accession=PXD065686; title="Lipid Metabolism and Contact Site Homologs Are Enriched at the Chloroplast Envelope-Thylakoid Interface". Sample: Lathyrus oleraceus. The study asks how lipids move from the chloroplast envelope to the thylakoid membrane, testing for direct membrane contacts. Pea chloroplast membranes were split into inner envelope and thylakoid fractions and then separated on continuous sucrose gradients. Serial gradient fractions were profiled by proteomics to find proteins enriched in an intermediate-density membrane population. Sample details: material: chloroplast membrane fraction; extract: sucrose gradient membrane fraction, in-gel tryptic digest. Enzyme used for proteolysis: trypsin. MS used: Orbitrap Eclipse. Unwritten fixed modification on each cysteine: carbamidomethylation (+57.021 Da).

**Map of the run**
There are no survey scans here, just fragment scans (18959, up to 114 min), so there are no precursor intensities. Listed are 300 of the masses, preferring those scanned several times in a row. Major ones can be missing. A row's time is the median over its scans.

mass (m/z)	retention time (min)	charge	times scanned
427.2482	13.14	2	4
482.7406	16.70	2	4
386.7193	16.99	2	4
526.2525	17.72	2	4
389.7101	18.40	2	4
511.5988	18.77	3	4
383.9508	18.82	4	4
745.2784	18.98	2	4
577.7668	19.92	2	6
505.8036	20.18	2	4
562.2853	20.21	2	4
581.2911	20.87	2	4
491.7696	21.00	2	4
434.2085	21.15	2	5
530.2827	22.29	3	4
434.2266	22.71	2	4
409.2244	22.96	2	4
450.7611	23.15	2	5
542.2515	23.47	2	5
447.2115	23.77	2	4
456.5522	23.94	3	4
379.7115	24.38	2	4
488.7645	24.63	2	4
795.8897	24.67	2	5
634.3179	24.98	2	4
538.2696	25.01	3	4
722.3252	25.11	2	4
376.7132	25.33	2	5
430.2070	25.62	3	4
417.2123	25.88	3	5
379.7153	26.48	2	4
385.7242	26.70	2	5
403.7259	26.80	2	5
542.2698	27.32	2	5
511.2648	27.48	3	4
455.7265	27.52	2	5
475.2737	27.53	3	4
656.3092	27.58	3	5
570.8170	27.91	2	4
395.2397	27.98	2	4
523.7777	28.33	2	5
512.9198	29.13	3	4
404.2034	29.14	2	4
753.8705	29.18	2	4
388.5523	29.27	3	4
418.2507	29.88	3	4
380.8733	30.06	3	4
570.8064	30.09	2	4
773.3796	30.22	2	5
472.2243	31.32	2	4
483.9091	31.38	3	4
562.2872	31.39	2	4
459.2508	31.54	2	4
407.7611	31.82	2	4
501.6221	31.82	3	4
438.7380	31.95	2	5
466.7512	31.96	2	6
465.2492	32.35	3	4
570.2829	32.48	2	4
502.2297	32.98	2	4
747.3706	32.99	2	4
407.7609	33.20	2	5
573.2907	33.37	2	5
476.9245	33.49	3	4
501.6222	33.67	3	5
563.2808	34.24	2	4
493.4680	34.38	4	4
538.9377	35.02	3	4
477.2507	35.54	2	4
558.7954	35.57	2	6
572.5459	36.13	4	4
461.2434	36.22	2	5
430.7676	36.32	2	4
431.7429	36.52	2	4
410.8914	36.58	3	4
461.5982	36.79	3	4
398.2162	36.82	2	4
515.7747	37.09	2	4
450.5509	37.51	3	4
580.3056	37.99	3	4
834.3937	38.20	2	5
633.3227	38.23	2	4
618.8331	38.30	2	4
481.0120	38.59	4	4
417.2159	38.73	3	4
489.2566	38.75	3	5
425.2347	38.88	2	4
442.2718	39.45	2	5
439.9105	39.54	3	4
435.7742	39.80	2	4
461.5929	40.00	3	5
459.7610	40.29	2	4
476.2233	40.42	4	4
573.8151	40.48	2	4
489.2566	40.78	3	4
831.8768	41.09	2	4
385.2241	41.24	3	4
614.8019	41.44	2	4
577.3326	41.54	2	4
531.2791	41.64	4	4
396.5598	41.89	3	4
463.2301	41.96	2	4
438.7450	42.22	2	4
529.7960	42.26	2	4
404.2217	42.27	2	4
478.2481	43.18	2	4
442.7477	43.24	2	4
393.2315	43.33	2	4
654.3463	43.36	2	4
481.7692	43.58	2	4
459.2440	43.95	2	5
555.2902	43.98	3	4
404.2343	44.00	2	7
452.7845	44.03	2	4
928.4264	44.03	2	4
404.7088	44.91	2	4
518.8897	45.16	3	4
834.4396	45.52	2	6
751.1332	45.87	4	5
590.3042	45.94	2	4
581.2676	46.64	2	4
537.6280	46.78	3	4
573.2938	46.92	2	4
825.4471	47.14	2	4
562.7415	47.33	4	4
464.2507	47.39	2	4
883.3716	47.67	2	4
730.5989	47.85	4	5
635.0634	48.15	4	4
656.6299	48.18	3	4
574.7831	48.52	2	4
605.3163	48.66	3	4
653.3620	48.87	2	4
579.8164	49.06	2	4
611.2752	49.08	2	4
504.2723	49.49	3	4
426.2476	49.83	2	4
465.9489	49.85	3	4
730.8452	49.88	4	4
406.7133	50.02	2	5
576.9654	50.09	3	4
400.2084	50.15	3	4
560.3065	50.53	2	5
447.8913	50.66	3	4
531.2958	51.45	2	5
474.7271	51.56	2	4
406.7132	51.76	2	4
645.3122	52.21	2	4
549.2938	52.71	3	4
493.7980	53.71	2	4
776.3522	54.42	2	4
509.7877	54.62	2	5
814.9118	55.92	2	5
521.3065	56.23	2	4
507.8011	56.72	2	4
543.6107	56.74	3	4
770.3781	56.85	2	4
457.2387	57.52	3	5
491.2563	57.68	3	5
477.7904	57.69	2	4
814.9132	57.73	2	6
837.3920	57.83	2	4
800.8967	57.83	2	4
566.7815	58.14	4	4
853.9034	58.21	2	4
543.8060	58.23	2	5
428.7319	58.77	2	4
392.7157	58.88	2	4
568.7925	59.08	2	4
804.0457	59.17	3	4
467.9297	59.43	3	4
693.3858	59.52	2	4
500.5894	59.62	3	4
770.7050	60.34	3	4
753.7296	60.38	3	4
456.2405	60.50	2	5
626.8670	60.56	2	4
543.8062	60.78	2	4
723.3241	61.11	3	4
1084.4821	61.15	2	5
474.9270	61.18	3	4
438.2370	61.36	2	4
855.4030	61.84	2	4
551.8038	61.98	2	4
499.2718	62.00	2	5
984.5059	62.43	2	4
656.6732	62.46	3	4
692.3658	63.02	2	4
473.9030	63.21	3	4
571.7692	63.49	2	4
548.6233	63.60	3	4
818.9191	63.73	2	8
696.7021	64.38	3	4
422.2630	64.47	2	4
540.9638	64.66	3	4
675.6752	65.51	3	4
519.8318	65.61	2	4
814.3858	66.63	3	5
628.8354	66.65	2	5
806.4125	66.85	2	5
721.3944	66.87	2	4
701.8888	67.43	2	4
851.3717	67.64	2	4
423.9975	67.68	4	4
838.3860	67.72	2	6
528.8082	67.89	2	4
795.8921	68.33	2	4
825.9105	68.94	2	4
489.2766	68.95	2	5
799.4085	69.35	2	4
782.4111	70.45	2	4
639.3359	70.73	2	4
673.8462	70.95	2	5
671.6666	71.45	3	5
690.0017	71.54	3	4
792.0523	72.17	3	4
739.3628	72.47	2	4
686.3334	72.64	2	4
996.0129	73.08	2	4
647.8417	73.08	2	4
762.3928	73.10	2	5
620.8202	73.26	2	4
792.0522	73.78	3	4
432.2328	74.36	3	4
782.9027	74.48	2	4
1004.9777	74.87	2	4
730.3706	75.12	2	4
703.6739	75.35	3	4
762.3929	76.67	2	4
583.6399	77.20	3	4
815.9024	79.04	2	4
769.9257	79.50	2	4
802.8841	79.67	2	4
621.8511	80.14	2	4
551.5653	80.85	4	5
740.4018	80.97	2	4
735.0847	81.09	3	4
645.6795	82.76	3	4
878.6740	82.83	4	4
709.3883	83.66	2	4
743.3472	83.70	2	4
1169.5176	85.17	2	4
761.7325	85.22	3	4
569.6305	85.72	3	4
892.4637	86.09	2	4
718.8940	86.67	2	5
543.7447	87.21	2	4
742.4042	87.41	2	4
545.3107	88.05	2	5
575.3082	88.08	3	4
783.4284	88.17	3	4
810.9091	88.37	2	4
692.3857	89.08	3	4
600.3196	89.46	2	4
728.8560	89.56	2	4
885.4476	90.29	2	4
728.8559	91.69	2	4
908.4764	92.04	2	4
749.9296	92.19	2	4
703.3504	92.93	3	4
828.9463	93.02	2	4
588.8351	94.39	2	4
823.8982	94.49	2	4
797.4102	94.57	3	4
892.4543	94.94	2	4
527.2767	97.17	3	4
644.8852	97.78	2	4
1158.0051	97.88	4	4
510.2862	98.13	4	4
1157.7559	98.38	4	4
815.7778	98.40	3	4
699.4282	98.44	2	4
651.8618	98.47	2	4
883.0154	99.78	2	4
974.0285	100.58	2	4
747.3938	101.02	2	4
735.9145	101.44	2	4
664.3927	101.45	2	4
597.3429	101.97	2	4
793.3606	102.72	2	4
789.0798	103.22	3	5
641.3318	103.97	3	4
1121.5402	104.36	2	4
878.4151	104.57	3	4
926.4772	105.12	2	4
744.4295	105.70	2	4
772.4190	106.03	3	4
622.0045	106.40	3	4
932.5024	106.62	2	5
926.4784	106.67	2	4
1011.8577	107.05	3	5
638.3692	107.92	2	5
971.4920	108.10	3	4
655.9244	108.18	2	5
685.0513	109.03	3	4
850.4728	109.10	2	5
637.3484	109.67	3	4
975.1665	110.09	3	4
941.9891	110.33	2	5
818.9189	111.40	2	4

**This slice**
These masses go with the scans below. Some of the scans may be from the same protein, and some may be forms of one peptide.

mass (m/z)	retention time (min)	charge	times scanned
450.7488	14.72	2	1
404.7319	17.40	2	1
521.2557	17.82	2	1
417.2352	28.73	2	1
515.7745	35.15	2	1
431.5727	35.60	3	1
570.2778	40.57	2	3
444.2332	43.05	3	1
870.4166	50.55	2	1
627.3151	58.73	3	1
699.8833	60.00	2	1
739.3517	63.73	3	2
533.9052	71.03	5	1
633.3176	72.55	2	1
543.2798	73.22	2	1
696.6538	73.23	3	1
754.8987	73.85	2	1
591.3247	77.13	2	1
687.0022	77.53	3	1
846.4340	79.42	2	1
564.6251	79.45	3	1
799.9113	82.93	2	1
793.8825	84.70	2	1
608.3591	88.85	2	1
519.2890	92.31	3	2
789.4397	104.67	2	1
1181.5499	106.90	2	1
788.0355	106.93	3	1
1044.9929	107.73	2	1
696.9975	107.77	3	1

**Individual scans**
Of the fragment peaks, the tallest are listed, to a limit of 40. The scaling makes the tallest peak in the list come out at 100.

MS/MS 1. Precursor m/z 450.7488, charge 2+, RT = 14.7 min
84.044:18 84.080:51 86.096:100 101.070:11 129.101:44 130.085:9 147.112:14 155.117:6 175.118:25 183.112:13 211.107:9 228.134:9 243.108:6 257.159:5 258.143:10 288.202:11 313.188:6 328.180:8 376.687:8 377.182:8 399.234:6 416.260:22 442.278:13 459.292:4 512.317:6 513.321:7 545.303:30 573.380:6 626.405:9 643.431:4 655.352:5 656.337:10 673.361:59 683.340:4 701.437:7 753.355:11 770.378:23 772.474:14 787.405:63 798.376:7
Peptide call: INQEQIR (99%)
Protein: Uncharacterized protein (KIW84_063868, A0A9D4WB09)
Interpreted peaks: 84.044 = E-H2O immonium, 86.096 = L/I immonium, 101.070 = Q immonium, 175.118 = y1, 211.107 = b2-NH3, 228.134 = b2, 243.108 = int. NQ, 288.202 = y2, 328.180 = y5-H2O 2+, 399.234 = y3-NH3, 416.260 = y3, 545.303 = y4, 655.352 = y5-H2O, 656.337 = y5-NH3, 673.361 = y5, 770.378 = y6-NH3, 787.405 = y6

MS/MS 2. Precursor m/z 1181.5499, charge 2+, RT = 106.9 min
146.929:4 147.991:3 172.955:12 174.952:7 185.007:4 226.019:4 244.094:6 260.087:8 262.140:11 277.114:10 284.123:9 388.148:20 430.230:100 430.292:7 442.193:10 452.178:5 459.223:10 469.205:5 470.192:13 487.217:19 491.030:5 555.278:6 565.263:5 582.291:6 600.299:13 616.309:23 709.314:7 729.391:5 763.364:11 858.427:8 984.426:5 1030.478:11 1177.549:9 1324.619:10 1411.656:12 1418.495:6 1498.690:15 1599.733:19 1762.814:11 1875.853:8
Peptide call: SGDQVLYTSSFFGDELWPADK (99%)
Protein: Rubredoxin family protein (KIW84_025499, A0A9D4YKM3)
Interpreted peaks: 244.094 = int. DQ, 260.087 = b3, 262.140 = y2, 284.123 = int. PAD, 388.148 = b4, 430.230 = y4, 459.223 = a5, 469.205 = b5-H2O, 470.192 = b5-NH3, 487.217 = b5, 582.291 = b6-H2O, 600.299 = b6, 616.309 = y5, 729.391 = y6, 763.364 = b7, 858.427 = y7, 1030.478 = y9, 1177.549 = y10, 1324.619 = y11, 1411.656 = y12, 1498.690 = y13, 1599.733 = y14, 1762.814 = y15, 1875.853 = y16

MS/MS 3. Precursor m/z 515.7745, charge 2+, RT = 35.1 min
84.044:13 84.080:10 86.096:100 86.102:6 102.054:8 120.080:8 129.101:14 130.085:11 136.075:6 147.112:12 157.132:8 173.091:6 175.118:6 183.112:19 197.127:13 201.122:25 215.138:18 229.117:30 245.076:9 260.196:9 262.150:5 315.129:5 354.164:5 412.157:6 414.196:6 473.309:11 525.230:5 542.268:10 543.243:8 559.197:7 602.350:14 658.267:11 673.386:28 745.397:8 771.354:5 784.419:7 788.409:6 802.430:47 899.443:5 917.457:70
Peptide call: IDEAENVLK (99%)
Protein: Uncharacterized protein (KIW84_063868, A0A9D4WB09)
Interpreted peaks: 84.044 = E-H2O immonium, 84.080 = K-NH3 immonium, 86.096 = L/I immonium, 102.054 = E immonium, 129.101 = y1-H2O, 130.085 = y1-NH3, 147.112 = y1, 201.122 = a2, 229.117 = b2, 245.076 = int. DE, 260.196 = y2, 315.129 = int. AEN, 414.196 = int. AENV, 473.309 = y4, 602.350 = y5, 673.386 = y6, 771.354 = b7, 784.419 = y7-H2O, 802.430 = y7, 899.443 = y8-H2O, 917.457 = y8

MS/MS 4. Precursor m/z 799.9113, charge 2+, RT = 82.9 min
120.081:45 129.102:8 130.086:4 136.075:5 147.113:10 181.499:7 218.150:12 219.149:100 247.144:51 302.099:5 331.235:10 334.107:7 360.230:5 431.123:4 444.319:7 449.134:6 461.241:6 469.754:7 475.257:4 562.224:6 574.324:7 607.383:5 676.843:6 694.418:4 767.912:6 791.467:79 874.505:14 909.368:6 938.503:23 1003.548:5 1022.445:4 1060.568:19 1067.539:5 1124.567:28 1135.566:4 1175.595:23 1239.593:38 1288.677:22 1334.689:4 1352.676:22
Peptide call: FVLDGEM[+15.9949]PSYLLAK (99%)
Protein: 3-isopropylmalate dehydratase large subunit (KIW84_063459, A0A9D4W7R0)
Interpreted peaks: 120.081 = F immonium, 129.102 = y1-H2O, 130.086 = y1-NH3, 136.075 = Y immonium, 147.113 = y1, 218.150 = y2, 219.149 = a2, 247.144 = b2, 302.099 = int. DGE, 331.235 = y3, 334.107 = int. GEM[+15.9949], 360.230 = b3, 444.319 = y4, 449.134 = int. DGEM[+15.9949], 461.241 = y8-NH3 2+, 469.754 = y8 2+, 475.257 = b4, 574.324 = int. PSYLL, 607.383 = y5, 676.843 = y12 2+, 694.418 = y6, 767.912 = precursor-CH4SO 2+, 791.467 = y7, 874.505 = y8-CH4SO, 938.503 = y8, 1003.548 = y9-CH4SO, 1060.568 = y10-CH4SO, 1067.539 = y9, 1124.567 = y10, 1175.595 = y11-CH4SO, 1239.593 = y11, 1288.677 = y12-CH4SO, 1352.676 = y12

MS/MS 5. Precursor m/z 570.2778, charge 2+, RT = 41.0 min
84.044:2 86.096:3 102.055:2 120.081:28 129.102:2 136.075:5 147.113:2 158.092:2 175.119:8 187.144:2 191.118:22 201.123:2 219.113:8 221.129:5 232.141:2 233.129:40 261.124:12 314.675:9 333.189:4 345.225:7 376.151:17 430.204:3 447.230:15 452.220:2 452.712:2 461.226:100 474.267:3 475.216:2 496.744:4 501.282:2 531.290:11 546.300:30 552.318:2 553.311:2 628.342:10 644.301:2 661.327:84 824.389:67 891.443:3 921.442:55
Peptide call: FAPYDVNTGR (99%)
Protein: Rubredoxin family protein (KIW84_025499, A0A9D4YKM3)
Interpreted peaks: 120.081 = F immonium, 136.075 = Y immonium, 158.092 = y1-NH3, 175.119 = y1, 191.118 = a2, 219.113 = b2, 232.141 = y2, 233.129 = int. PY-CO, 261.124 = int. PY, 333.189 = y3, 376.151 = int. PYD, 430.204 = y4-NH3, 447.230 = y4, 452.220 = y8-H2O 2+, 452.712 = y8-NH3 2+, 461.226 = y8 2+, 475.216 = int. PYDV, 496.744 = y9 2+, 546.300 = y5, 644.301 = y6-NH3, 661.327 = y6, 824.389 = y7, 921.442 = y8

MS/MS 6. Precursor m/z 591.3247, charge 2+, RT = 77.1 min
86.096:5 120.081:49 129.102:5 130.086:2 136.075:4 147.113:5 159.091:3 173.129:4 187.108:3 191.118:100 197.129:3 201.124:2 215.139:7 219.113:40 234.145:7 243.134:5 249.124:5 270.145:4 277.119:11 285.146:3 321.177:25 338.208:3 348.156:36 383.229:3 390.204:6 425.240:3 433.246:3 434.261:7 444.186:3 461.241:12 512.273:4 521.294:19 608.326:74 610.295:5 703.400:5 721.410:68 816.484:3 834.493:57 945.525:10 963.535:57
Peptide call: AFELLSSISSK (99%)
Protein: Uncharacterized protein (KIW84_063868, A0A9D4WB09)
Interpreted peaks: 86.096 = L/I immonium, 120.081 = F immonium, 129.102 = y1-H2O, 130.086 = y1-NH3, 147.113 = y1, 173.129 = int. LS-CO, 191.118 = a2, 201.124 = int. LS, 215.139 = int. EL-CO, 219.113 = b2, 234.145 = y2, 243.134 = int. EL, 249.124 = int. FE-CO, 277.119 = int. FE, 321.177 = y3, 348.156 = b3, 390.204 = int. FEL, 433.246 = a4, 434.261 = y4, 461.241 = b4, 521.294 = y5, 608.326 = y6, 703.400 = y7-H2O, 721.410 = y7, 816.484 = y8-H2O, 834.493 = y8, 945.525 = y9-H2O, 963.535 = y9

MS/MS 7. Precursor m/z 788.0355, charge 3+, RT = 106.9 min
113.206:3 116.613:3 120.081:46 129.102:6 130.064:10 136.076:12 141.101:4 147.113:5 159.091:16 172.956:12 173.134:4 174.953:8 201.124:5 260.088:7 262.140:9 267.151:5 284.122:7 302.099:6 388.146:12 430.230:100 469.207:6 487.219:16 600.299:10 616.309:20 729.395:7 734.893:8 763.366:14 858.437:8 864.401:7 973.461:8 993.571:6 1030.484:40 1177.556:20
Same neutral mass as scan 2, in a different charge state and at about the same time. The peaks in common include scan 2's b7, y2, y4, y5, y6, y7, y9 and y10.
Peptide call: SGDQVLYTSSFFGDELWPADK (99%)
Protein: Rubredoxin family protein (KIW84_025499, A0A9D4YKM3)
Interpreted peaks: 120.081 = F immonium, 129.102 = y1-H2O, 136.076 = Y immonium, 147.113 = y1, 159.091 = W immonium, 260.088 = b3, 262.140 = y2, 302.099 = int. GDE, 388.146 = b4, 430.230 = y4, 469.207 = b5-H2O, 487.219 = b5, 600.299 = b6, 616.309 = y5, 729.395 = y6, 763.366 = b7, 858.437 = y7, 864.401 = b8, 973.461 = y8, 1030.484 = y9, 1177.556 = y10

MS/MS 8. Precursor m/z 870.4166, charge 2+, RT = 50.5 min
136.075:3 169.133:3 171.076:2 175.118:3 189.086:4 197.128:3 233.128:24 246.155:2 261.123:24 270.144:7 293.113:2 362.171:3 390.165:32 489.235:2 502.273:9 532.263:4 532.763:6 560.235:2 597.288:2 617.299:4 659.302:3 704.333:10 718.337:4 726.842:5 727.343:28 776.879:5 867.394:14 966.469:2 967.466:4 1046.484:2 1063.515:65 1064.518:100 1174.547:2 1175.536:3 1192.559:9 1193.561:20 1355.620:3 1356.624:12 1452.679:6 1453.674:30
Peptide call: TSVPYEPVYSDQQAR (99%)
Protein: 3-isopropylmalate dehydratase large subunit (KIW84_063459, A0A9D4W7R0)
Interpreted peaks: 136.075 = Y immonium, 171.076 = b2-H2O, 175.118 = y1, 189.086 = b2, 246.155 = y2, 270.144 = b3-H2O, 390.165 = int. PYE, 489.235 = int. VPYE, 502.273 = y4, 532.263 = y9 2+, 617.299 = y5, 659.302 = b6-H2O, 704.333 = y6, 726.842 = y12 2+, 867.394 = y7, 966.469 = y8, 1046.484 = y9-NH3, 1063.515 = y9, 1174.547 = y10-H2O, 1175.536 = y10-NH3, 1192.559 = y10, 1355.620 = y11, 1452.679 = y12

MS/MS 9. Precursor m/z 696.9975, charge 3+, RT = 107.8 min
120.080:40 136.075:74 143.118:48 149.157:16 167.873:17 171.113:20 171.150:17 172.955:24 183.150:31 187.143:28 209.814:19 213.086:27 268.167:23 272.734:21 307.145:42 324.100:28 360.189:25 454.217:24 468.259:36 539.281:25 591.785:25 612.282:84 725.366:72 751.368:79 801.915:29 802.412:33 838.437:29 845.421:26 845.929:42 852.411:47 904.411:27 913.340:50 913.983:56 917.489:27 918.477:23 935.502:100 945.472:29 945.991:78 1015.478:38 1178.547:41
Peptide call: GLAPDVYCYDPLISAFCK (90%)
Protein: a variant or close relative of Uncharacterized protein (KIW84_063868, A0A9D4WB09)
Interpreted peaks: 120.080 = F immonium, 136.075 = Y immonium, 143.118 = a2, 171.113 = b2, 213.086 = int. PD, 307.145 = y2, 324.100 = int. YC, 454.217 = y3, 468.259 = y8 2+, 612.282 = y5, 725.366 = y6, 917.489 = y8-H2O, 918.477 = y8-NH3, 935.502 = y8

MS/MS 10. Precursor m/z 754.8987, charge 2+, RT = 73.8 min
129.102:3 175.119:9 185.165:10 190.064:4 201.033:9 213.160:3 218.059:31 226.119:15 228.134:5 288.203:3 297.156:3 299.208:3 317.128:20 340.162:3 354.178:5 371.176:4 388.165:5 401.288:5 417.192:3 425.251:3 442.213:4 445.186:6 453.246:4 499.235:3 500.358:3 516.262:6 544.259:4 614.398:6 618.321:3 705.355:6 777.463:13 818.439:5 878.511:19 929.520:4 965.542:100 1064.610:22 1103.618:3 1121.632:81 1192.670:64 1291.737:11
Peptide call: GCVAGVSTYNVLLR (99%)
Protein: Uncharacterized protein (KIW84_063868, A0A9D4WB09)
Interpreted peaks: 175.119 = y1, 185.165 = int. VL-CO, 190.064 = a2, 213.160 = int. VL, 218.059 = b2, 228.134 = int. VAG, 288.203 = y2, 317.128 = b3, 388.165 = b4, 401.288 = y3, 417.192 = a5, 445.186 = b5, 500.358 = y4, 516.262 = a6, 544.259 = b6, 614.398 = y5, 777.463 = y6, 878.511 = y7, 965.542 = y8, 1064.610 = y9, 1103.618 = y10-H2O, 1121.632 = y10, 1192.670 = y11, 1291.737 = y12

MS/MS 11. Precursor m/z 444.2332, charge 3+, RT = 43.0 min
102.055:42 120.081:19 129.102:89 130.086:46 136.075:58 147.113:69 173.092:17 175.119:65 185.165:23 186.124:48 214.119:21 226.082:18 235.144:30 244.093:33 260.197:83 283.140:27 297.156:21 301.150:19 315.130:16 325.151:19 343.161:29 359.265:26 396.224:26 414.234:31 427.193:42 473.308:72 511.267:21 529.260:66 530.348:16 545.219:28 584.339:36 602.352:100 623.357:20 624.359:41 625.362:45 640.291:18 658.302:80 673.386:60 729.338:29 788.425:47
Relative to scan 3, this peptide measures about 300.14 Da heavier. Recurring here: that scan's y1, y2, y4, y5 and y6. Shifted by that mass: scan 3's b2 to 529.260 (b5 here).
Peptide call: DGKIDEAENVLK (99%)
Protein: Uncharacterized protein (KIW84_063868, A0A9D4WB09)
Interpreted peaks: 102.055 = E immonium, 129.102 = y1-H2O, 130.086 = y1-NH3, 147.113 = y1, 186.124 = int. GK, 214.119 = int. NV, 226.082 = int. EN-H2O, 244.093 = int. EN, 260.197 = y2, 283.140 = b3-H2O, 301.150 = b3, 315.130 = int. AEN, 325.151 = int. ENV-H2O, 343.161 = int. ENV, 359.265 = y3, 396.224 = b4-H2O, 414.234 = b4, 473.308 = y4, 529.260 = b5, 584.339 = y5-H2O, 602.352 = y5, 640.291 = b6-H2O, 658.302 = b6, 673.386 = y6, 729.338 = b7

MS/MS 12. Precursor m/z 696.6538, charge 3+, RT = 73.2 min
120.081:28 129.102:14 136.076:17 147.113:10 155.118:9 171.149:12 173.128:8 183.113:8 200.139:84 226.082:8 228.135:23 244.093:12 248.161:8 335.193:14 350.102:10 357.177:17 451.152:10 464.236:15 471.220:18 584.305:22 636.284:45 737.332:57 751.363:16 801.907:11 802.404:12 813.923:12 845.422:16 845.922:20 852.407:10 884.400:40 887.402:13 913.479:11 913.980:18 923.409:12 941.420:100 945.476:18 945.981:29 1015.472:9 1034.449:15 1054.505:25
Peptide call: NIENITSDM[+15.9949]LGFTGDESTK (99%)
Protein: Protein TRIGALACTOSYLDIACYLGLYCEROL 2 (KIW84_020685, A0A9D5B2Y1)
Interpreted peaks: 120.081 = F immonium, 129.102 = y1-H2O, 147.113 = y1, 200.139 = a2, 226.082 = int. EN-H2O, 228.135 = b2, 244.093 = int. EN, 248.161 = y2, 335.193 = y3, 350.102 = int. SDM[+15.9949], 357.177 = b3, 451.152 = int. TSDM[+15.9949], 464.236 = y4, 471.220 = b4, 584.305 = b5, 636.284 = y6, 737.332 = y7, 884.400 = y8, 923.409 = y9-H2O, 941.420 = y9, 1034.449 = b9, 1054.505 = y10

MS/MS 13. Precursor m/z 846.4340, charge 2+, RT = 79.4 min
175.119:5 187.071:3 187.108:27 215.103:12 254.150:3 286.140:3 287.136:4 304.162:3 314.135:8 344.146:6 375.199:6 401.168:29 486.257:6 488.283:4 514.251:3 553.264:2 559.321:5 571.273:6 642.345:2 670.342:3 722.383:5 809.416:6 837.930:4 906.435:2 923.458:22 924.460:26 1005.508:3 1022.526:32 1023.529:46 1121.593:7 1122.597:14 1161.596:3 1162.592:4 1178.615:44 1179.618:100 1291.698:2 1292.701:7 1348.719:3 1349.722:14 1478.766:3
Peptide call: DVEGIGVVNSYALAER (99%)
Protein: Protein TRIGALACTOSYLDIACYLGLYCEROL 2 (KIW84_020685, A0A9D5B2Y1)
Interpreted peaks: 175.119 = y1, 187.071 = int. EG, 187.108 = a2, 215.103 = b2, 286.140 = int. VEG, 287.136 = y2-NH3, 304.162 = y2, 344.146 = b3, 375.199 = y3, 401.168 = b4, 486.257 = a5, 488.283 = y4, 514.251 = b5, 553.264 = b6-H2O, 559.321 = y5, 571.273 = b6, 642.345 = a7, 670.342 = b7, 722.383 = y6, 809.416 = y7, 906.435 = y8-NH3, 923.458 = y8, 1005.508 = y9-NH3, 1022.526 = y9, 1121.593 = y10, 1161.596 = y11-NH3, 1162.592 = y11-NH3 isotope, 1178.615 = y11, 1291.698 = y12, 1348.719 = y13

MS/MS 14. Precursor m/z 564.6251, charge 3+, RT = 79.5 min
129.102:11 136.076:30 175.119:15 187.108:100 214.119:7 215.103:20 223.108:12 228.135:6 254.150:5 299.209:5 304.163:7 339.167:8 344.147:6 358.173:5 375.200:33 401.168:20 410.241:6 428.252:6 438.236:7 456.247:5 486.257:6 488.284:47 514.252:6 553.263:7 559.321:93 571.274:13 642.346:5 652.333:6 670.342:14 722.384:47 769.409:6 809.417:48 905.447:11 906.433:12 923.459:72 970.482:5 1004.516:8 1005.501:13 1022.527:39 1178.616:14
Same neutral mass as scan 13, at another charge and at about the same time. The peaks in common include that scan's y3, y4, y5, y6, y7, y8, y9 and y11.
Peptide call: DVEGIGVVNSYALAER (99%)
Protein: Protein TRIGALACTOSYLDIACYLGLYCEROL 2 (KIW84_020685, A0A9D5B2Y1)
Interpreted peaks: 136.076 = Y immonium, 175.119 = y1, 187.108 = a2, 214.119 = int. VN, 215.103 = b2, 228.135 = int. GIG, 304.163 = y2, 344.147 = b3, 358.173 = y3-NH3, 375.200 = y3, 401.168 = b4, 486.257 = a5, 488.284 = y4, 514.252 = b5, 553.263 = b6-H2O, 559.321 = y5, 571.274 = b6, 642.346 = a7, 652.333 = b7-H2O, 670.342 = b7, 722.384 = y6, 769.409 = b8, 809.417 = y7, 905.447 = y8-H2O, 906.433 = y8-NH3, 923.459 = y8, 970.482 = b10, 1004.516 = y9-H2O, 1005.501 = y9-NH3, 1022.527 = y9, 1178.616 = y11

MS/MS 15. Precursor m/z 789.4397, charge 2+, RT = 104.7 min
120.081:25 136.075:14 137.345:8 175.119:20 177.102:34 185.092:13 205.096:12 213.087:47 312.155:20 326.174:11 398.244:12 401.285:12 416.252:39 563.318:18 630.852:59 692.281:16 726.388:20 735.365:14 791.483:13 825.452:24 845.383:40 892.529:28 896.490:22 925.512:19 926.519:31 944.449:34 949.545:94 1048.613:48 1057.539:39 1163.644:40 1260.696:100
Peptide call: GFLPDVGTYNILLR (99%)
Protein: a variant or close relative of Uncharacterized protein (KIW84_063868, A0A9D4WB09)
Interpreted peaks: 120.081 = F immonium, 136.075 = Y immonium, 175.119 = y1, 177.102 = a2, 185.092 = int. PD-CO, 205.096 = b2, 213.087 = int. PD, 312.155 = int. PDV, 401.285 = y3, 630.852 = y11 2+, 791.483 = y6, 892.529 = y7, 949.545 = y8, 1048.613 = y9, 1163.644 = y10, 1260.696 = y11
Probable second peptide in the scan: RSEM[+15.9949]PLDVLINNAAVYFPTAK, 3+, precursor 789.08. Ions: 416.252 = y4, 563.318 = y5, 825.452 = y7, 845.383 = b7, 896.490 = y8, 944.449 = b8, 1057.539 = b9

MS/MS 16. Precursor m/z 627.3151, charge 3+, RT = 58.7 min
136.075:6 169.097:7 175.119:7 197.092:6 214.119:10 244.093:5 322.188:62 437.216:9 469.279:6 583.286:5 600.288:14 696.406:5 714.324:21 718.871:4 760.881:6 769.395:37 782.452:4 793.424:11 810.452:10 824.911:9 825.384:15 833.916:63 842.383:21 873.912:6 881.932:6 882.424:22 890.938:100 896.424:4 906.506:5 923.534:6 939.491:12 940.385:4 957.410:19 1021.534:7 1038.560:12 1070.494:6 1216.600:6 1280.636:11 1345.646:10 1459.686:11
Peptide call: VNETRPILDQNYDFR (99%)
Protein: Uncharacterized protein (KIW84_063868, A0A9D4WB09)
Interpreted peaks: 136.075 = Y immonium, 175.119 = y1, 197.092 = b2-NH3, 214.119 = b2, 244.093 = int. NE, 322.188 = y2, 437.216 = y3, 583.286 = b5-NH3, 714.324 = y5, 718.871 = y11 2+, 760.881 = y12-NH3 2+, 769.395 = y12 2+, 782.452 = a7, 793.424 = b7-NH3, 810.452 = b7, 824.911 = y13-H2O 2+, 833.916 = y13 2+, 842.383 = y6, 881.932 = y14-H2O 2+, 882.424 = y14-NH3 2+, 890.938 = y14 2+, 906.506 = b8-NH3, 923.534 = b8, 940.385 = y7-NH3, 957.410 = y7, 1021.534 = b9-NH3, 1038.560 = b9, 1070.494 = y8

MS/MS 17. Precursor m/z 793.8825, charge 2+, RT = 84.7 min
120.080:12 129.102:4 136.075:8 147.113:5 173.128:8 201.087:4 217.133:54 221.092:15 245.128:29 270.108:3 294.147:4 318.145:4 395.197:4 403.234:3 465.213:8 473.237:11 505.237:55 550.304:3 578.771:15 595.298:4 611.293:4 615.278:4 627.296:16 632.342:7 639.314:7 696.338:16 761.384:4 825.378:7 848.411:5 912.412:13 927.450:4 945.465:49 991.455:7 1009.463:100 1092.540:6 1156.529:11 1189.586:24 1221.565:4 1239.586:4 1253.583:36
Peptide call: YGIPFPSEGPFTM[+15.9949]K (99%)
Protein: indole-3-pyruvate monooxygenase (KIW84_031067, A0A9D5AZU3)
Interpreted peaks: 120.080 = F immonium, 129.102 = y1-H2O, 136.075 = Y immonium, 147.113 = y1, 217.133 = int. PF-CO, 221.092 = b2, 245.128 = int. PF, 294.147 = y2, 395.197 = y3, 473.237 = y9-CH4SO 2+, 505.237 = y9 2+, 578.771 = y10 2+, 595.298 = y11-CH4SO 2+, 615.278 = int. PFPSEG, 627.296 = y11 2+, 632.342 = y6-CH4SO, 639.314 = y5, 696.338 = y6, 761.384 = y7-CH4SO, 825.378 = y7, 848.411 = y8-CH4SO, 912.412 = y8, 945.465 = y9-CH4SO, 991.455 = y9-H2O, 1009.463 = y9, 1092.540 = y10-CH4SO, 1156.529 = y10, 1189.586 = y11-CH4SO, 1253.583 = y11

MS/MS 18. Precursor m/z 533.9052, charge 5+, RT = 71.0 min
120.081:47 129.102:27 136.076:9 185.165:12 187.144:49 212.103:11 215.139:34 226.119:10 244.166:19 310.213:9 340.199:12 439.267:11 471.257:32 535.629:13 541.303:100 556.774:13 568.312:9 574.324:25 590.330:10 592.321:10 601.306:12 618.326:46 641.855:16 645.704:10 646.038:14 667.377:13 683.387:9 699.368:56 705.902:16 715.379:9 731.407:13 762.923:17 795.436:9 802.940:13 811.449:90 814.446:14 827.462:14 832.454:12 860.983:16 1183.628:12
Peptide call: DKNIFITLVPNKVEVQKPQETPK (99%)
Protein: Translation initiation factor IF-3 (KIW84_040294, A0A9D5APJ7)
Interpreted peaks: 120.081 = F immonium, 129.102 = y1-H2O, 187.144 = int. IT-CO, 212.103 = int. PN, 215.139 = int. IT, 226.119 = b2-H2O, 244.166 = y2, 310.213 = int. LVP, 340.199 = int. PNK, 439.267 = int. VPNK, 471.257 = b4, 541.303 = y14 3+, 568.312 = int. PNKVE, 574.324 = y15 3+, 590.330 = a5, 592.321 = y10 2+, 618.326 = b5, 641.855 = y11 2+, 645.704 = y17 3+, 646.038 = y17 3+ isotope, 667.377 = int. PNKVEV, 699.368 = y6, 705.902 = y12 2+, 731.407 = b6, 762.923 = y13 2+, 802.940 = y14-NH3 2+, 811.449 = y14 2+, 814.446 = b7-H2O, 827.462 = y7, 832.454 = b7, 860.983 = y15 2+, 1183.628 = y10

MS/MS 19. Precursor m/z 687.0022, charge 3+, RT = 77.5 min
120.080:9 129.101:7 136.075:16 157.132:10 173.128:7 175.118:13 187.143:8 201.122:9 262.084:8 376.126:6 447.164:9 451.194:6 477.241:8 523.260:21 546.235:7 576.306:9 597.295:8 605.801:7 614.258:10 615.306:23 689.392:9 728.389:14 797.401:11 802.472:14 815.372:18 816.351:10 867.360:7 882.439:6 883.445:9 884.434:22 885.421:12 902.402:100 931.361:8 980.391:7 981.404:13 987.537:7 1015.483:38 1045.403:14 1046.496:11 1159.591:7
Peptide call: LANSLVNM[+15.9949]NAISEYSFNR (90%)
Protein: Uncharacterized protein (KIW84_063868, A0A9D4WB09)
Interpreted peaks: 120.080 = F immonium, 136.075 = Y immonium, 157.132 = a2, 173.128 = int. SL-CO, 175.118 = y1, 201.122 = int. SL, 262.084 = int. NM[+15.9949], 376.126 = int. NM[+15.9949]N, 447.164 = int. NM[+15.9949]NA, 523.260 = y4, 815.372 = y6, 902.402 = y7, 1015.483 = y8

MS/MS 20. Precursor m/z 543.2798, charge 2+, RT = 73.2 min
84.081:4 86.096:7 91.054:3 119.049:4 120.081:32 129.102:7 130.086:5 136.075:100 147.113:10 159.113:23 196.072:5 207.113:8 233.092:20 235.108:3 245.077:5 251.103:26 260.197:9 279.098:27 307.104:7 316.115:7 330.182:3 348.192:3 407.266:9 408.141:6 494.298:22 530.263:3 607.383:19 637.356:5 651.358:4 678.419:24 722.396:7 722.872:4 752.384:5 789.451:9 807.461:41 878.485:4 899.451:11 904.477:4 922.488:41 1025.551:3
Peptide call: YDEALSFLK (99%)
Protein: Uncharacterized protein (KIW84_063868, A0A9D4WB09)
Interpreted peaks: 84.081 = K-NH3 immonium, 86.096 = L/I immonium, 120.081 = F immonium, 129.102 = y1-H2O, 130.086 = y1-NH3, 136.075 = Y immonium, 147.113 = y1, 207.113 = int. SF-CO, 235.108 = int. SF, 245.077 = int. DE, 251.103 = a2, 260.197 = y2, 279.098 = b2, 316.115 = int. DEA, 330.182 = int. LSF-H2O, 348.192 = int. LSF, 407.266 = y3, 408.141 = b3, 494.298 = y4, 607.383 = y5, 678.419 = y6, 789.451 = y7-H2O, 807.461 = y7, 904.477 = y8-H2O, 922.488 = y8

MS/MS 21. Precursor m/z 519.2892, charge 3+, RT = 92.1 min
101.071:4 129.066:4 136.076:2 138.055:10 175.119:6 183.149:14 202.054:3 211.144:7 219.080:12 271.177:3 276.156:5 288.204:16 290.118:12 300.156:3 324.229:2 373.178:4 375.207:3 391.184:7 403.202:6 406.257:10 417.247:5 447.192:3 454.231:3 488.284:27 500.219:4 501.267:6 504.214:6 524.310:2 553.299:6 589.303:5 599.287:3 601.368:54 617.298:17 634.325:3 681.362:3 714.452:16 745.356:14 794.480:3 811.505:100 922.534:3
Peptide call: AM[+15.9949]ALDVQPLLAEIR (99%)
Protein: Protein TRIGALACTOSYLDIACYLGLYCEROL 2 (KIW84_020685, A0A9D5B2Y1)
Interpreted peaks: 101.071 = Q immonium, 175.119 = y1, 183.149 = int. PL-CO, 211.144 = int. PL, 219.080 = b2, 271.177 = y2-NH3, 288.204 = y2, 290.118 = b3, 300.156 = int. ALD, 324.229 = int. PLL, 375.207 = a4, 403.202 = b4, 406.257 = y7 2+, 417.247 = y3, 447.192 = int. M[+15.9949]ALD, 454.231 = b5-CH4SO, 488.284 = y4, 500.219 = b5-H2O, 524.310 = int. PLLAE, 553.299 = b6-CH4SO, 589.303 = a6, 599.287 = b6-H2O, 601.368 = y5, 617.298 = b6, 681.362 = b7-CH4SO, 714.452 = y6, 745.356 = b7, 794.480 = y7-NH3, 811.505 = y7, 922.534 = y8-NH3

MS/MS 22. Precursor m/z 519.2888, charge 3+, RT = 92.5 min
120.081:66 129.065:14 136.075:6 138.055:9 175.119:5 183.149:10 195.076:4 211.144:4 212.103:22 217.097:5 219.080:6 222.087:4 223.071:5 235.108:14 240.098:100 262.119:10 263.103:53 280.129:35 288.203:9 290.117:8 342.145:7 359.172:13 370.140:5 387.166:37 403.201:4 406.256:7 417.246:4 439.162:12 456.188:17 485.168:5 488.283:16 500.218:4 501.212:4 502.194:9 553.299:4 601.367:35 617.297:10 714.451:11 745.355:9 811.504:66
The same precursor as scan 21 and at about the same time. The peaks in common include that scan's y1, y2, y3, y4, y5, y6, y7 and y7 2+.
Peptide call: AM[+15.9949]ALDVQPLLAEIR (99%)
Protein: Protein TRIGALACTOSYLDIACYLGLYCEROL 2 (KIW84_020685, A0A9D5B2Y1)
Interpreted peaks: 175.119 = y1, 219.080 = b2, 262.119 = a3, 288.203 = y2, 290.117 = b3, 403.201 = b4, 406.256 = y7 2+, 417.246 = y3, 488.283 = y4, 500.218 = b5-H2O, 553.299 = b6-CH4SO, 601.367 = y5, 617.297 = b6, 714.451 = y6, 745.355 = b7, 811.504 = y7

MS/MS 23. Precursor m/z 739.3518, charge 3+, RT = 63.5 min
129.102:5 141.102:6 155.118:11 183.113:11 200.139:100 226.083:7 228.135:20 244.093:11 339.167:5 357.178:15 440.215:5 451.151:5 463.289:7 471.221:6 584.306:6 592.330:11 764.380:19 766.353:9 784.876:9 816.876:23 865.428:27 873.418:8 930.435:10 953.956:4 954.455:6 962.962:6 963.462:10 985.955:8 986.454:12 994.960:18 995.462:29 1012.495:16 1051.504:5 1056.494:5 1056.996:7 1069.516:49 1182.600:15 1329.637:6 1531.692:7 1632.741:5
Against scan 12, this peptide measures about 128.09 Da heavier. Recurring here: that scan's b2, b3, b4 and b5. Shifted by that mass: scan 12's y3 to 463.289 (y4 here), y4 to 592.330 (y5 here), y6 to 764.380 (y7 here), y7 to 865.428 (y8 here), y8 to 1012.495 (y9 here).
Peptide call: NIENITSDM[+15.9949]LGFTGDESTKK (99%)
Protein: Protein TRIGALACTOSYLDIACYLGLYCEROL 2 (KIW84_020685, A0A9D5B2Y1)
Interpreted peaks: 129.102 = y1-H2O, 200.139 = a2, 226.083 = int. EN-H2O, 228.135 = b2, 244.093 = int. EN, 339.167 = b3-H2O, 357.178 = b3, 451.151 = int. TSDM[+15.9949], 463.289 = y4, 471.221 = b4, 584.306 = b5, 592.330 = y5, 764.380 = y7, 766.353 = y14 2+, 784.876 = y15-CH4SO 2+, 816.876 = y15 2+, 865.428 = y8, 873.418 = y16 2+, 930.435 = y17 2+, 962.962 = y18-CH4SO 2+, 963.462 = y18-CH4SO 2+ isotope, 985.955 = y18-H2O 2+, 986.454 = y18-NH3 2+, 994.960 = y18 2+, 995.462 = y9-NH3, 1012.495 = y9, 1051.504 = y19 2+, 1069.516 = y10, 1182.600 = y11, 1329.637 = y12, 1531.692 = y14, 1632.741 = y15

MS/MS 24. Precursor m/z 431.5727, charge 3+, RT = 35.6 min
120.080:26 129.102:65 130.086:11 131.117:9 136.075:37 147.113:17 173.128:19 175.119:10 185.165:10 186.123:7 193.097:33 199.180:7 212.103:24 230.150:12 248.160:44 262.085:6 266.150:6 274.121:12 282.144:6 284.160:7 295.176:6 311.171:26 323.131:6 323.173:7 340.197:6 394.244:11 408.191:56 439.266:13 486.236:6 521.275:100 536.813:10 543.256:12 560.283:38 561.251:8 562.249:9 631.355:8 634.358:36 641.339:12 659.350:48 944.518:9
Peptide call: GYKPNVILCTK (99%)
Protein: Uncharacterized protein (KIW84_063868, A0A9D4WB09)
Interpreted peaks: 129.102 = y1-H2O, 130.086 = y1-NH3, 136.075 = Y immonium, 147.113 = y1, 193.097 = a2, 212.103 = int. PN, 230.150 = y2-H2O, 248.160 = y2, 262.085 = int. CT, 274.121 = int. LC, 311.171 = int. PNV, 340.197 = int. KPN, 408.191 = y3, 439.266 = int. KPNV, 521.275 = y4, 536.813 = y9 2+, 543.256 = b5-NH3, 560.283 = b5, 631.355 = a6, 634.358 = y5, 641.339 = b6-H2O, 659.350 = b6, 944.518 = y8

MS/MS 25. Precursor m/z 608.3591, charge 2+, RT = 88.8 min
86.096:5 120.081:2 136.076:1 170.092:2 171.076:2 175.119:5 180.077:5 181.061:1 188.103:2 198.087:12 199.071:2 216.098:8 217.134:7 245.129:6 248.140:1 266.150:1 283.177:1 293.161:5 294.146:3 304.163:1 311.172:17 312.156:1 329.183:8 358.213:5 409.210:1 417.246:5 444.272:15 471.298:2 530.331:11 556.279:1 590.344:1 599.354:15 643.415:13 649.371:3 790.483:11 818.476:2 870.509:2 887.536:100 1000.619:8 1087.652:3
Peptide call: QSIPFIILER (99%)
Protein: indole-3-pyruvate monooxygenase (KIW84_031067, A0A9D5AZU3)
Interpreted peaks: 86.096 = L/I immonium, 120.081 = F immonium, 175.119 = y1, 188.103 = a2, 198.087 = b2-H2O, 199.071 = b2-NH3, 216.098 = b2, 217.134 = int. PF-CO, 245.129 = int. PF, 304.163 = y2, 311.172 = b3-H2O, 312.156 = b3-NH3, 329.183 = b3, 358.213 = int. IPF, 409.210 = b4-NH3, 417.246 = y3, 444.272 = y7 2+, 471.298 = int. IPFI, 530.331 = y4, 556.279 = b5-NH3, 599.354 = precursor-H2O 2+, 643.415 = y5, 790.483 = y6, 870.509 = y7-NH3, 887.536 = y7, 1000.619 = y8, 1087.652 = y9

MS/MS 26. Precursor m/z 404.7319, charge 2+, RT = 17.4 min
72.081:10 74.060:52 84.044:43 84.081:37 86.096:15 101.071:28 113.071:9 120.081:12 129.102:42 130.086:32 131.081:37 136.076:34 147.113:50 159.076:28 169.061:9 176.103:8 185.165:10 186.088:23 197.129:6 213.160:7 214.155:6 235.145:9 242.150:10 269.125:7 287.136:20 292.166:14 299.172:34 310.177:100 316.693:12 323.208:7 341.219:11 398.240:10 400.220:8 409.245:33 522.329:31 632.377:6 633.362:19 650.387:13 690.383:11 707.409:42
Peptide call: TGQLVYK (70%) / TGQIVYK (30%)
Protein: NAD(P)-binding domain-containing protein (KIW84_034442, A0A9D4Y402)
Interpreted peaks, taking the likeliest candidate: 72.081 = V immonium, 74.060 = a1, 84.044 = Q-NH3 immonium, 84.081 = K-NH3 immonium, 86.096 = L/I immonium, 101.071 = Q immonium, 129.102 = y1-H2O, 130.086 = y1-NH3, 131.081 = a2, 136.076 = Y immonium, 147.113 = y1, 159.076 = b2, 185.165 = int. LV-CO, 186.088 = int. GQ, 213.160 = int. LV, 214.155 = int. QL-CO, 242.150 = int. QL, 269.125 = b3-H2O, 287.136 = b3, 292.166 = y2-H2O, 299.172 = int. GQL, 310.177 = y2, 341.219 = int. QLV, 398.240 = int. GQLV, 400.220 = b4, 409.245 = y3, 522.329 = y4, 633.362 = y5-NH3, 650.387 = y5, 690.383 = y6-NH3, 707.409 = y6

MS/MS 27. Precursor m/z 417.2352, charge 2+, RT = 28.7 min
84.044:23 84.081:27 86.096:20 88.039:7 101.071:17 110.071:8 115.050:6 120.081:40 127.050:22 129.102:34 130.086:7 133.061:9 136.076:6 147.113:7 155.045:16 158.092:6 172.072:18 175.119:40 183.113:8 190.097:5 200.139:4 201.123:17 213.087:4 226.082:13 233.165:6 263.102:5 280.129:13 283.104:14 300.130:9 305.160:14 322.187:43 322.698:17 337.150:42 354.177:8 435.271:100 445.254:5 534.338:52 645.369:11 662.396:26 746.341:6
Peptide call: GNQVLFR (99%)
Protein: indole-3-pyruvate monooxygenase (KIW84_031067, A0A9D5AZU3)
Interpreted peaks: 84.044 = Q-NH3 immonium, 86.096 = L/I immonium, 101.071 = Q immonium, 120.081 = F immonium, 155.045 = b2-NH3, 158.092 = y1-NH3, 172.072 = b2, 175.119 = y1, 283.104 = b3-NH3, 300.130 = b3, 305.160 = y2-NH3, 322.187 = y2, 435.271 = y3, 534.338 = y4, 645.369 = y5-NH3, 662.396 = y5

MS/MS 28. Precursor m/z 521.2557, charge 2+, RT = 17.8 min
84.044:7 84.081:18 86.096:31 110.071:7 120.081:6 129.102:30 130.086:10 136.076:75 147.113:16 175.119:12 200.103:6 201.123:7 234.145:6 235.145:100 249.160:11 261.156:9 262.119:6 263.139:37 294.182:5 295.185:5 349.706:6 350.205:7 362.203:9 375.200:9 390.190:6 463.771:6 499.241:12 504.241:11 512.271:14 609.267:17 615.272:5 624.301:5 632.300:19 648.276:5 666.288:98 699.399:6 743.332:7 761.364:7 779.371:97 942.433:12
Peptide call: VYIGSCTGGK (99%)
Protein: 3-isopropylmalate dehydratase large subunit (KIW84_063459, A0A9D4W7R0)
Interpreted peaks: 84.081 = K-NH3 immonium, 86.096 = L/I immonium, 129.102 = y1-H2O, 130.086 = y1-NH3, 136.076 = Y immonium, 147.113 = y1, 235.145 = a2, 261.156 = y3, 263.139 = b2, 362.203 = y4, 390.190 = y8 2+, 609.267 = y6, 648.276 = y7-H2O, 666.288 = y7, 761.364 = y8-H2O, 779.371 = y8, 942.433 = y9

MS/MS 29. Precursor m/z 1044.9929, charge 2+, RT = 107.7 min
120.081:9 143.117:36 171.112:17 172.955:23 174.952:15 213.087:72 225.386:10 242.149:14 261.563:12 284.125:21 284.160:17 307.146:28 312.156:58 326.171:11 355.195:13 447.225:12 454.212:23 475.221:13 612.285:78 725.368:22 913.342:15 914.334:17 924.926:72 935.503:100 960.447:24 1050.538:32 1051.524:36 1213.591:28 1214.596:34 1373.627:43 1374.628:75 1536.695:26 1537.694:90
Same neutral mass as scan 9, in a different charge state and at about the same time. Shared peaks include scan 9's b2, y2, y3, y5, y6 and y8.
Peptide call: GLAPDVYCYDPLISAFCK (99%)
Protein: a variant or close relative of Uncharacterized protein (KIW84_063868, A0A9D4WB09)
Interpreted peaks: 120.081 = F immonium, 143.117 = a2, 171.112 = b2, 213.087 = int. PD, 242.149 = b3, 284.125 = int. APD, 307.146 = y2, 312.156 = int. PDV, 326.171 = int. DPL, 454.212 = y3, 475.221 = int. PDVY, 612.285 = y5, 725.368 = y6, 935.503 = y8, 1050.538 = y9, 1213.591 = y10, 1214.596 = y10 isotope, 1373.627 = y11, 1536.695 = y12

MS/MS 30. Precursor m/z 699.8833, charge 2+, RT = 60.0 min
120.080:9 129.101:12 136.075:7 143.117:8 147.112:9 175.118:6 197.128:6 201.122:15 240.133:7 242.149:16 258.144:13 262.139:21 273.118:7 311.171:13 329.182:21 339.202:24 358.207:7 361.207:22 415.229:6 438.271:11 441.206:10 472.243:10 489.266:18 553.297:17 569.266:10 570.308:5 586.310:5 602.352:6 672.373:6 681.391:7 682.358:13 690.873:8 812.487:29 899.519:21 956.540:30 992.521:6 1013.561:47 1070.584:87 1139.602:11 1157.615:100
Peptide call: AGISGGGSLPLQVDK (99%)
Protein: Acyl-activating enzyme 16 (KIW84_071919, A0A9D4ZWQ7)
Interpreted peaks: 129.101 = y1-H2O, 147.112 = y1, 201.122 = int. IS, 240.133 = int. GIS-H2O, 242.149 = b3, 258.144 = int. GIS, 262.139 = y2, 311.171 = b4-H2O, 329.182 = b4, 339.202 = int. PLQ, 361.207 = y3, 438.271 = int. PLQV, 472.243 = y4-NH3, 489.266 = y4, 553.297 = int. PLQVD, 569.266 = b8-H2O, 570.308 = y12-H2O 2+, 602.352 = y5, 681.391 = y6-H2O, 690.873 = precursor-H2O 2+, 812.487 = y7, 899.519 = y8, 956.540 = y9, 1013.561 = y10, 1070.584 = y11, 1139.602 = y12-H2O, 1157.615 = y12

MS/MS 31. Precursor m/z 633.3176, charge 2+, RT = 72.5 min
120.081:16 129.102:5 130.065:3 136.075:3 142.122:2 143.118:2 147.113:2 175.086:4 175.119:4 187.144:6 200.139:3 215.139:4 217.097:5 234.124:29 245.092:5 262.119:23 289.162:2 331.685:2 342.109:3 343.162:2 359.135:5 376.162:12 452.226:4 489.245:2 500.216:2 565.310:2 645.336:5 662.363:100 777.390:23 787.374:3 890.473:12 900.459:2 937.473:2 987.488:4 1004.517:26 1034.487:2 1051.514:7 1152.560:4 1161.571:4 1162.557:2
Peptide call: NFNIN[+0.9840]PLYNR (99%)
Protein: indole-3-pyruvate monooxygenase (KIW84_031067, A0A9D5AZU3)
Interpreted peaks: 120.081 = F immonium, 136.075 = Y immonium, 175.119 = y1, 234.124 = a2, 245.092 = b2-NH3, 262.119 = b2, 289.162 = y2, 331.685 = y5 2+, 343.162 = int. NIN[+0.9840], 359.135 = b3-NH3, 376.162 = b3, 452.226 = y3, 489.245 = b4, 565.310 = y4, 645.336 = y5-NH3, 662.363 = y5, 777.390 = y6, 890.473 = y7, 987.488 = y8-NH3, 1004.517 = y8

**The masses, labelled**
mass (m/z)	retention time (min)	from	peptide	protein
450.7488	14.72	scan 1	INQEQIR	Uncharacterized protein (A0A9D4WB09)
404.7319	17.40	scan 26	TGQLVYK (I or L uncertain)	NAD(P)-binding domain-containing protein (A0A9D4Y402)
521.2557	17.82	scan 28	VYIGSCTGGK	3-isopropylmalate dehydratase large subunit (A0A9D4W7R0)
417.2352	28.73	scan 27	GNQVLFR	indole-3-pyruvate monooxygenase (A0A9D5AZU3)
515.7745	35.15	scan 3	IDEAENVLK	Uncharacterized protein (A0A9D4WB09)
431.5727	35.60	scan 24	GYKPNVILCTK	Uncharacterized protein (A0A9D4WB09)
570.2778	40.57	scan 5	FAPYDVNTGR	Rubredoxin family protein (A0A9D4YKM3)
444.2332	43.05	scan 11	DGKIDEAENVLK	Uncharacterized protein (A0A9D4WB09)
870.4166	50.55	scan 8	TSVPYEPVYSDQQAR	3-isopropylmalate dehydratase large subunit (A0A9D4W7R0)
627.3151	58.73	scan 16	VNETRPILDQNYDFR	Uncharacterized protein (A0A9D4WB09)
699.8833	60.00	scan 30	AGISGGGSLPLQVDK	Acyl-activating enzyme 16 (A0A9D4ZWQ7)
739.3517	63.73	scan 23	NIENITSDM[+15.9949]LGFTGDESTKK	Protein TRIGALACTOSYLDIACYLGLYCEROL 2 (A0A9D5B2Y1)
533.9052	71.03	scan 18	DKNIFITLVPNKVEVQKPQETPK	Translation initiation factor IF-3 (A0A9D5APJ7)
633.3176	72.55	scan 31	NFNIN[+0.9840]PLYNR	indole-3-pyruvate monooxygenase (A0A9D5AZU3)
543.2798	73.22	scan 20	YDEALSFLK	Uncharacterized protein (A0A9D4WB09)
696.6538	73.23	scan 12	NIENITSDM[+15.9949]LGFTGDESTK	Protein TRIGALACTOSYLDIACYLGLYCEROL 2 (A0A9D5B2Y1)
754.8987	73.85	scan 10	GCVAGVSTYNVLLR	Uncharacterized protein (A0A9D4WB09)
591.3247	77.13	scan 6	AFELLSSISSK	Uncharacterized protein (A0A9D4WB09)
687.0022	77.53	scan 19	LANSLVNM[+15.9949]NAISEYSFNR	Uncharacterized protein (A0A9D4WB09)
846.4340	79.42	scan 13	DVEGIGVVNSYALAER	Protein TRIGALACTOSYLDIACYLGLYCEROL 2 (A0A9D5B2Y1)
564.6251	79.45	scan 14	DVEGIGVVNSYALAER	Protein TRIGALACTOSYLDIACYLGLYCEROL 2 (A0A9D5B2Y1)
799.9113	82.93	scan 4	FVLDGEM[+15.9949]PSYLLAK	3-isopropylmalate dehydratase large subunit (A0A9D4W7R0)
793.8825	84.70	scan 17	YGIPFPSEGPFTM[+15.9949]K	indole-3-pyruvate monooxygenase (A0A9D5AZU3)
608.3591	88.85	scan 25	QSIPFIILER	indole-3-pyruvate monooxygenase (A0A9D5AZU3)
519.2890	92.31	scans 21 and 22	AM[+15.9949]ALDVQPLLAEIR	Protein TRIGALACTOSYLDIACYLGLYCEROL 2 (A0A9D5B2Y1)
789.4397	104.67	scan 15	GFLPDVGTYNILLR	a variant or close relative of Uncharacterized protein (A0A9D4WB09)
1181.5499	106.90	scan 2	SGDQVLYTSSFFGDELWPADK	Rubredoxin family protein (A0A9D4YKM3)
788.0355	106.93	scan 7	SGDQVLYTSSFFGDELWPADK	Rubredoxin family protein (A0A9D4YKM3)
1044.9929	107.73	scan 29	GLAPDVYCYDPLISAFCK	a variant or close relative of Uncharacterized protein (A0A9D4WB09)
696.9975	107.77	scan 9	GLAPDVYCYDPLISAFCK	a variant or close relative of Uncharacterized protein (A0A9D4WB09)

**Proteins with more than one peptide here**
- Scans 1, 3, 6, 9, 10, 11, 15, 16, 19, 20, 24 and 29: 11 peptides of Uncharacterized protein (KIW84_063868, A0A9D4WB09) or of its close relatives.
- Scans 2, 5 and 7: 2 peptides of Rubredoxin family protein (KIW84_025499, A0A9D4YKM3). These scans cover residues 116-136 and 223-232 of its 264 residues.
- Scans 4, 8 and 28: 3 peptides of 3-isopropylmalate dehydratase large subunit (KIW84_063459, A0A9D4W7R0). These scans cover residues 239-252, 318-332 and 371-380 of its 509 residues.
- Scans 12, 13, 14, 21, 22 and 23: 4 peptides of Protein TRIGALACTOSYLDIACYLGLYCEROL 2 (KIW84_020685, A0A9D5B2Y1). These scans cover residues 254-269, 286-299 and 350-369 of its 387 residues.
- Scans 17, 25, 27 and 31: 4 peptides of indole-3-pyruvate monooxygenase (KIW84_031067, A0A9D5AZU3). These scans cover residues 37-46, 101-110, 258-271 and 305-311 of its 396 residues.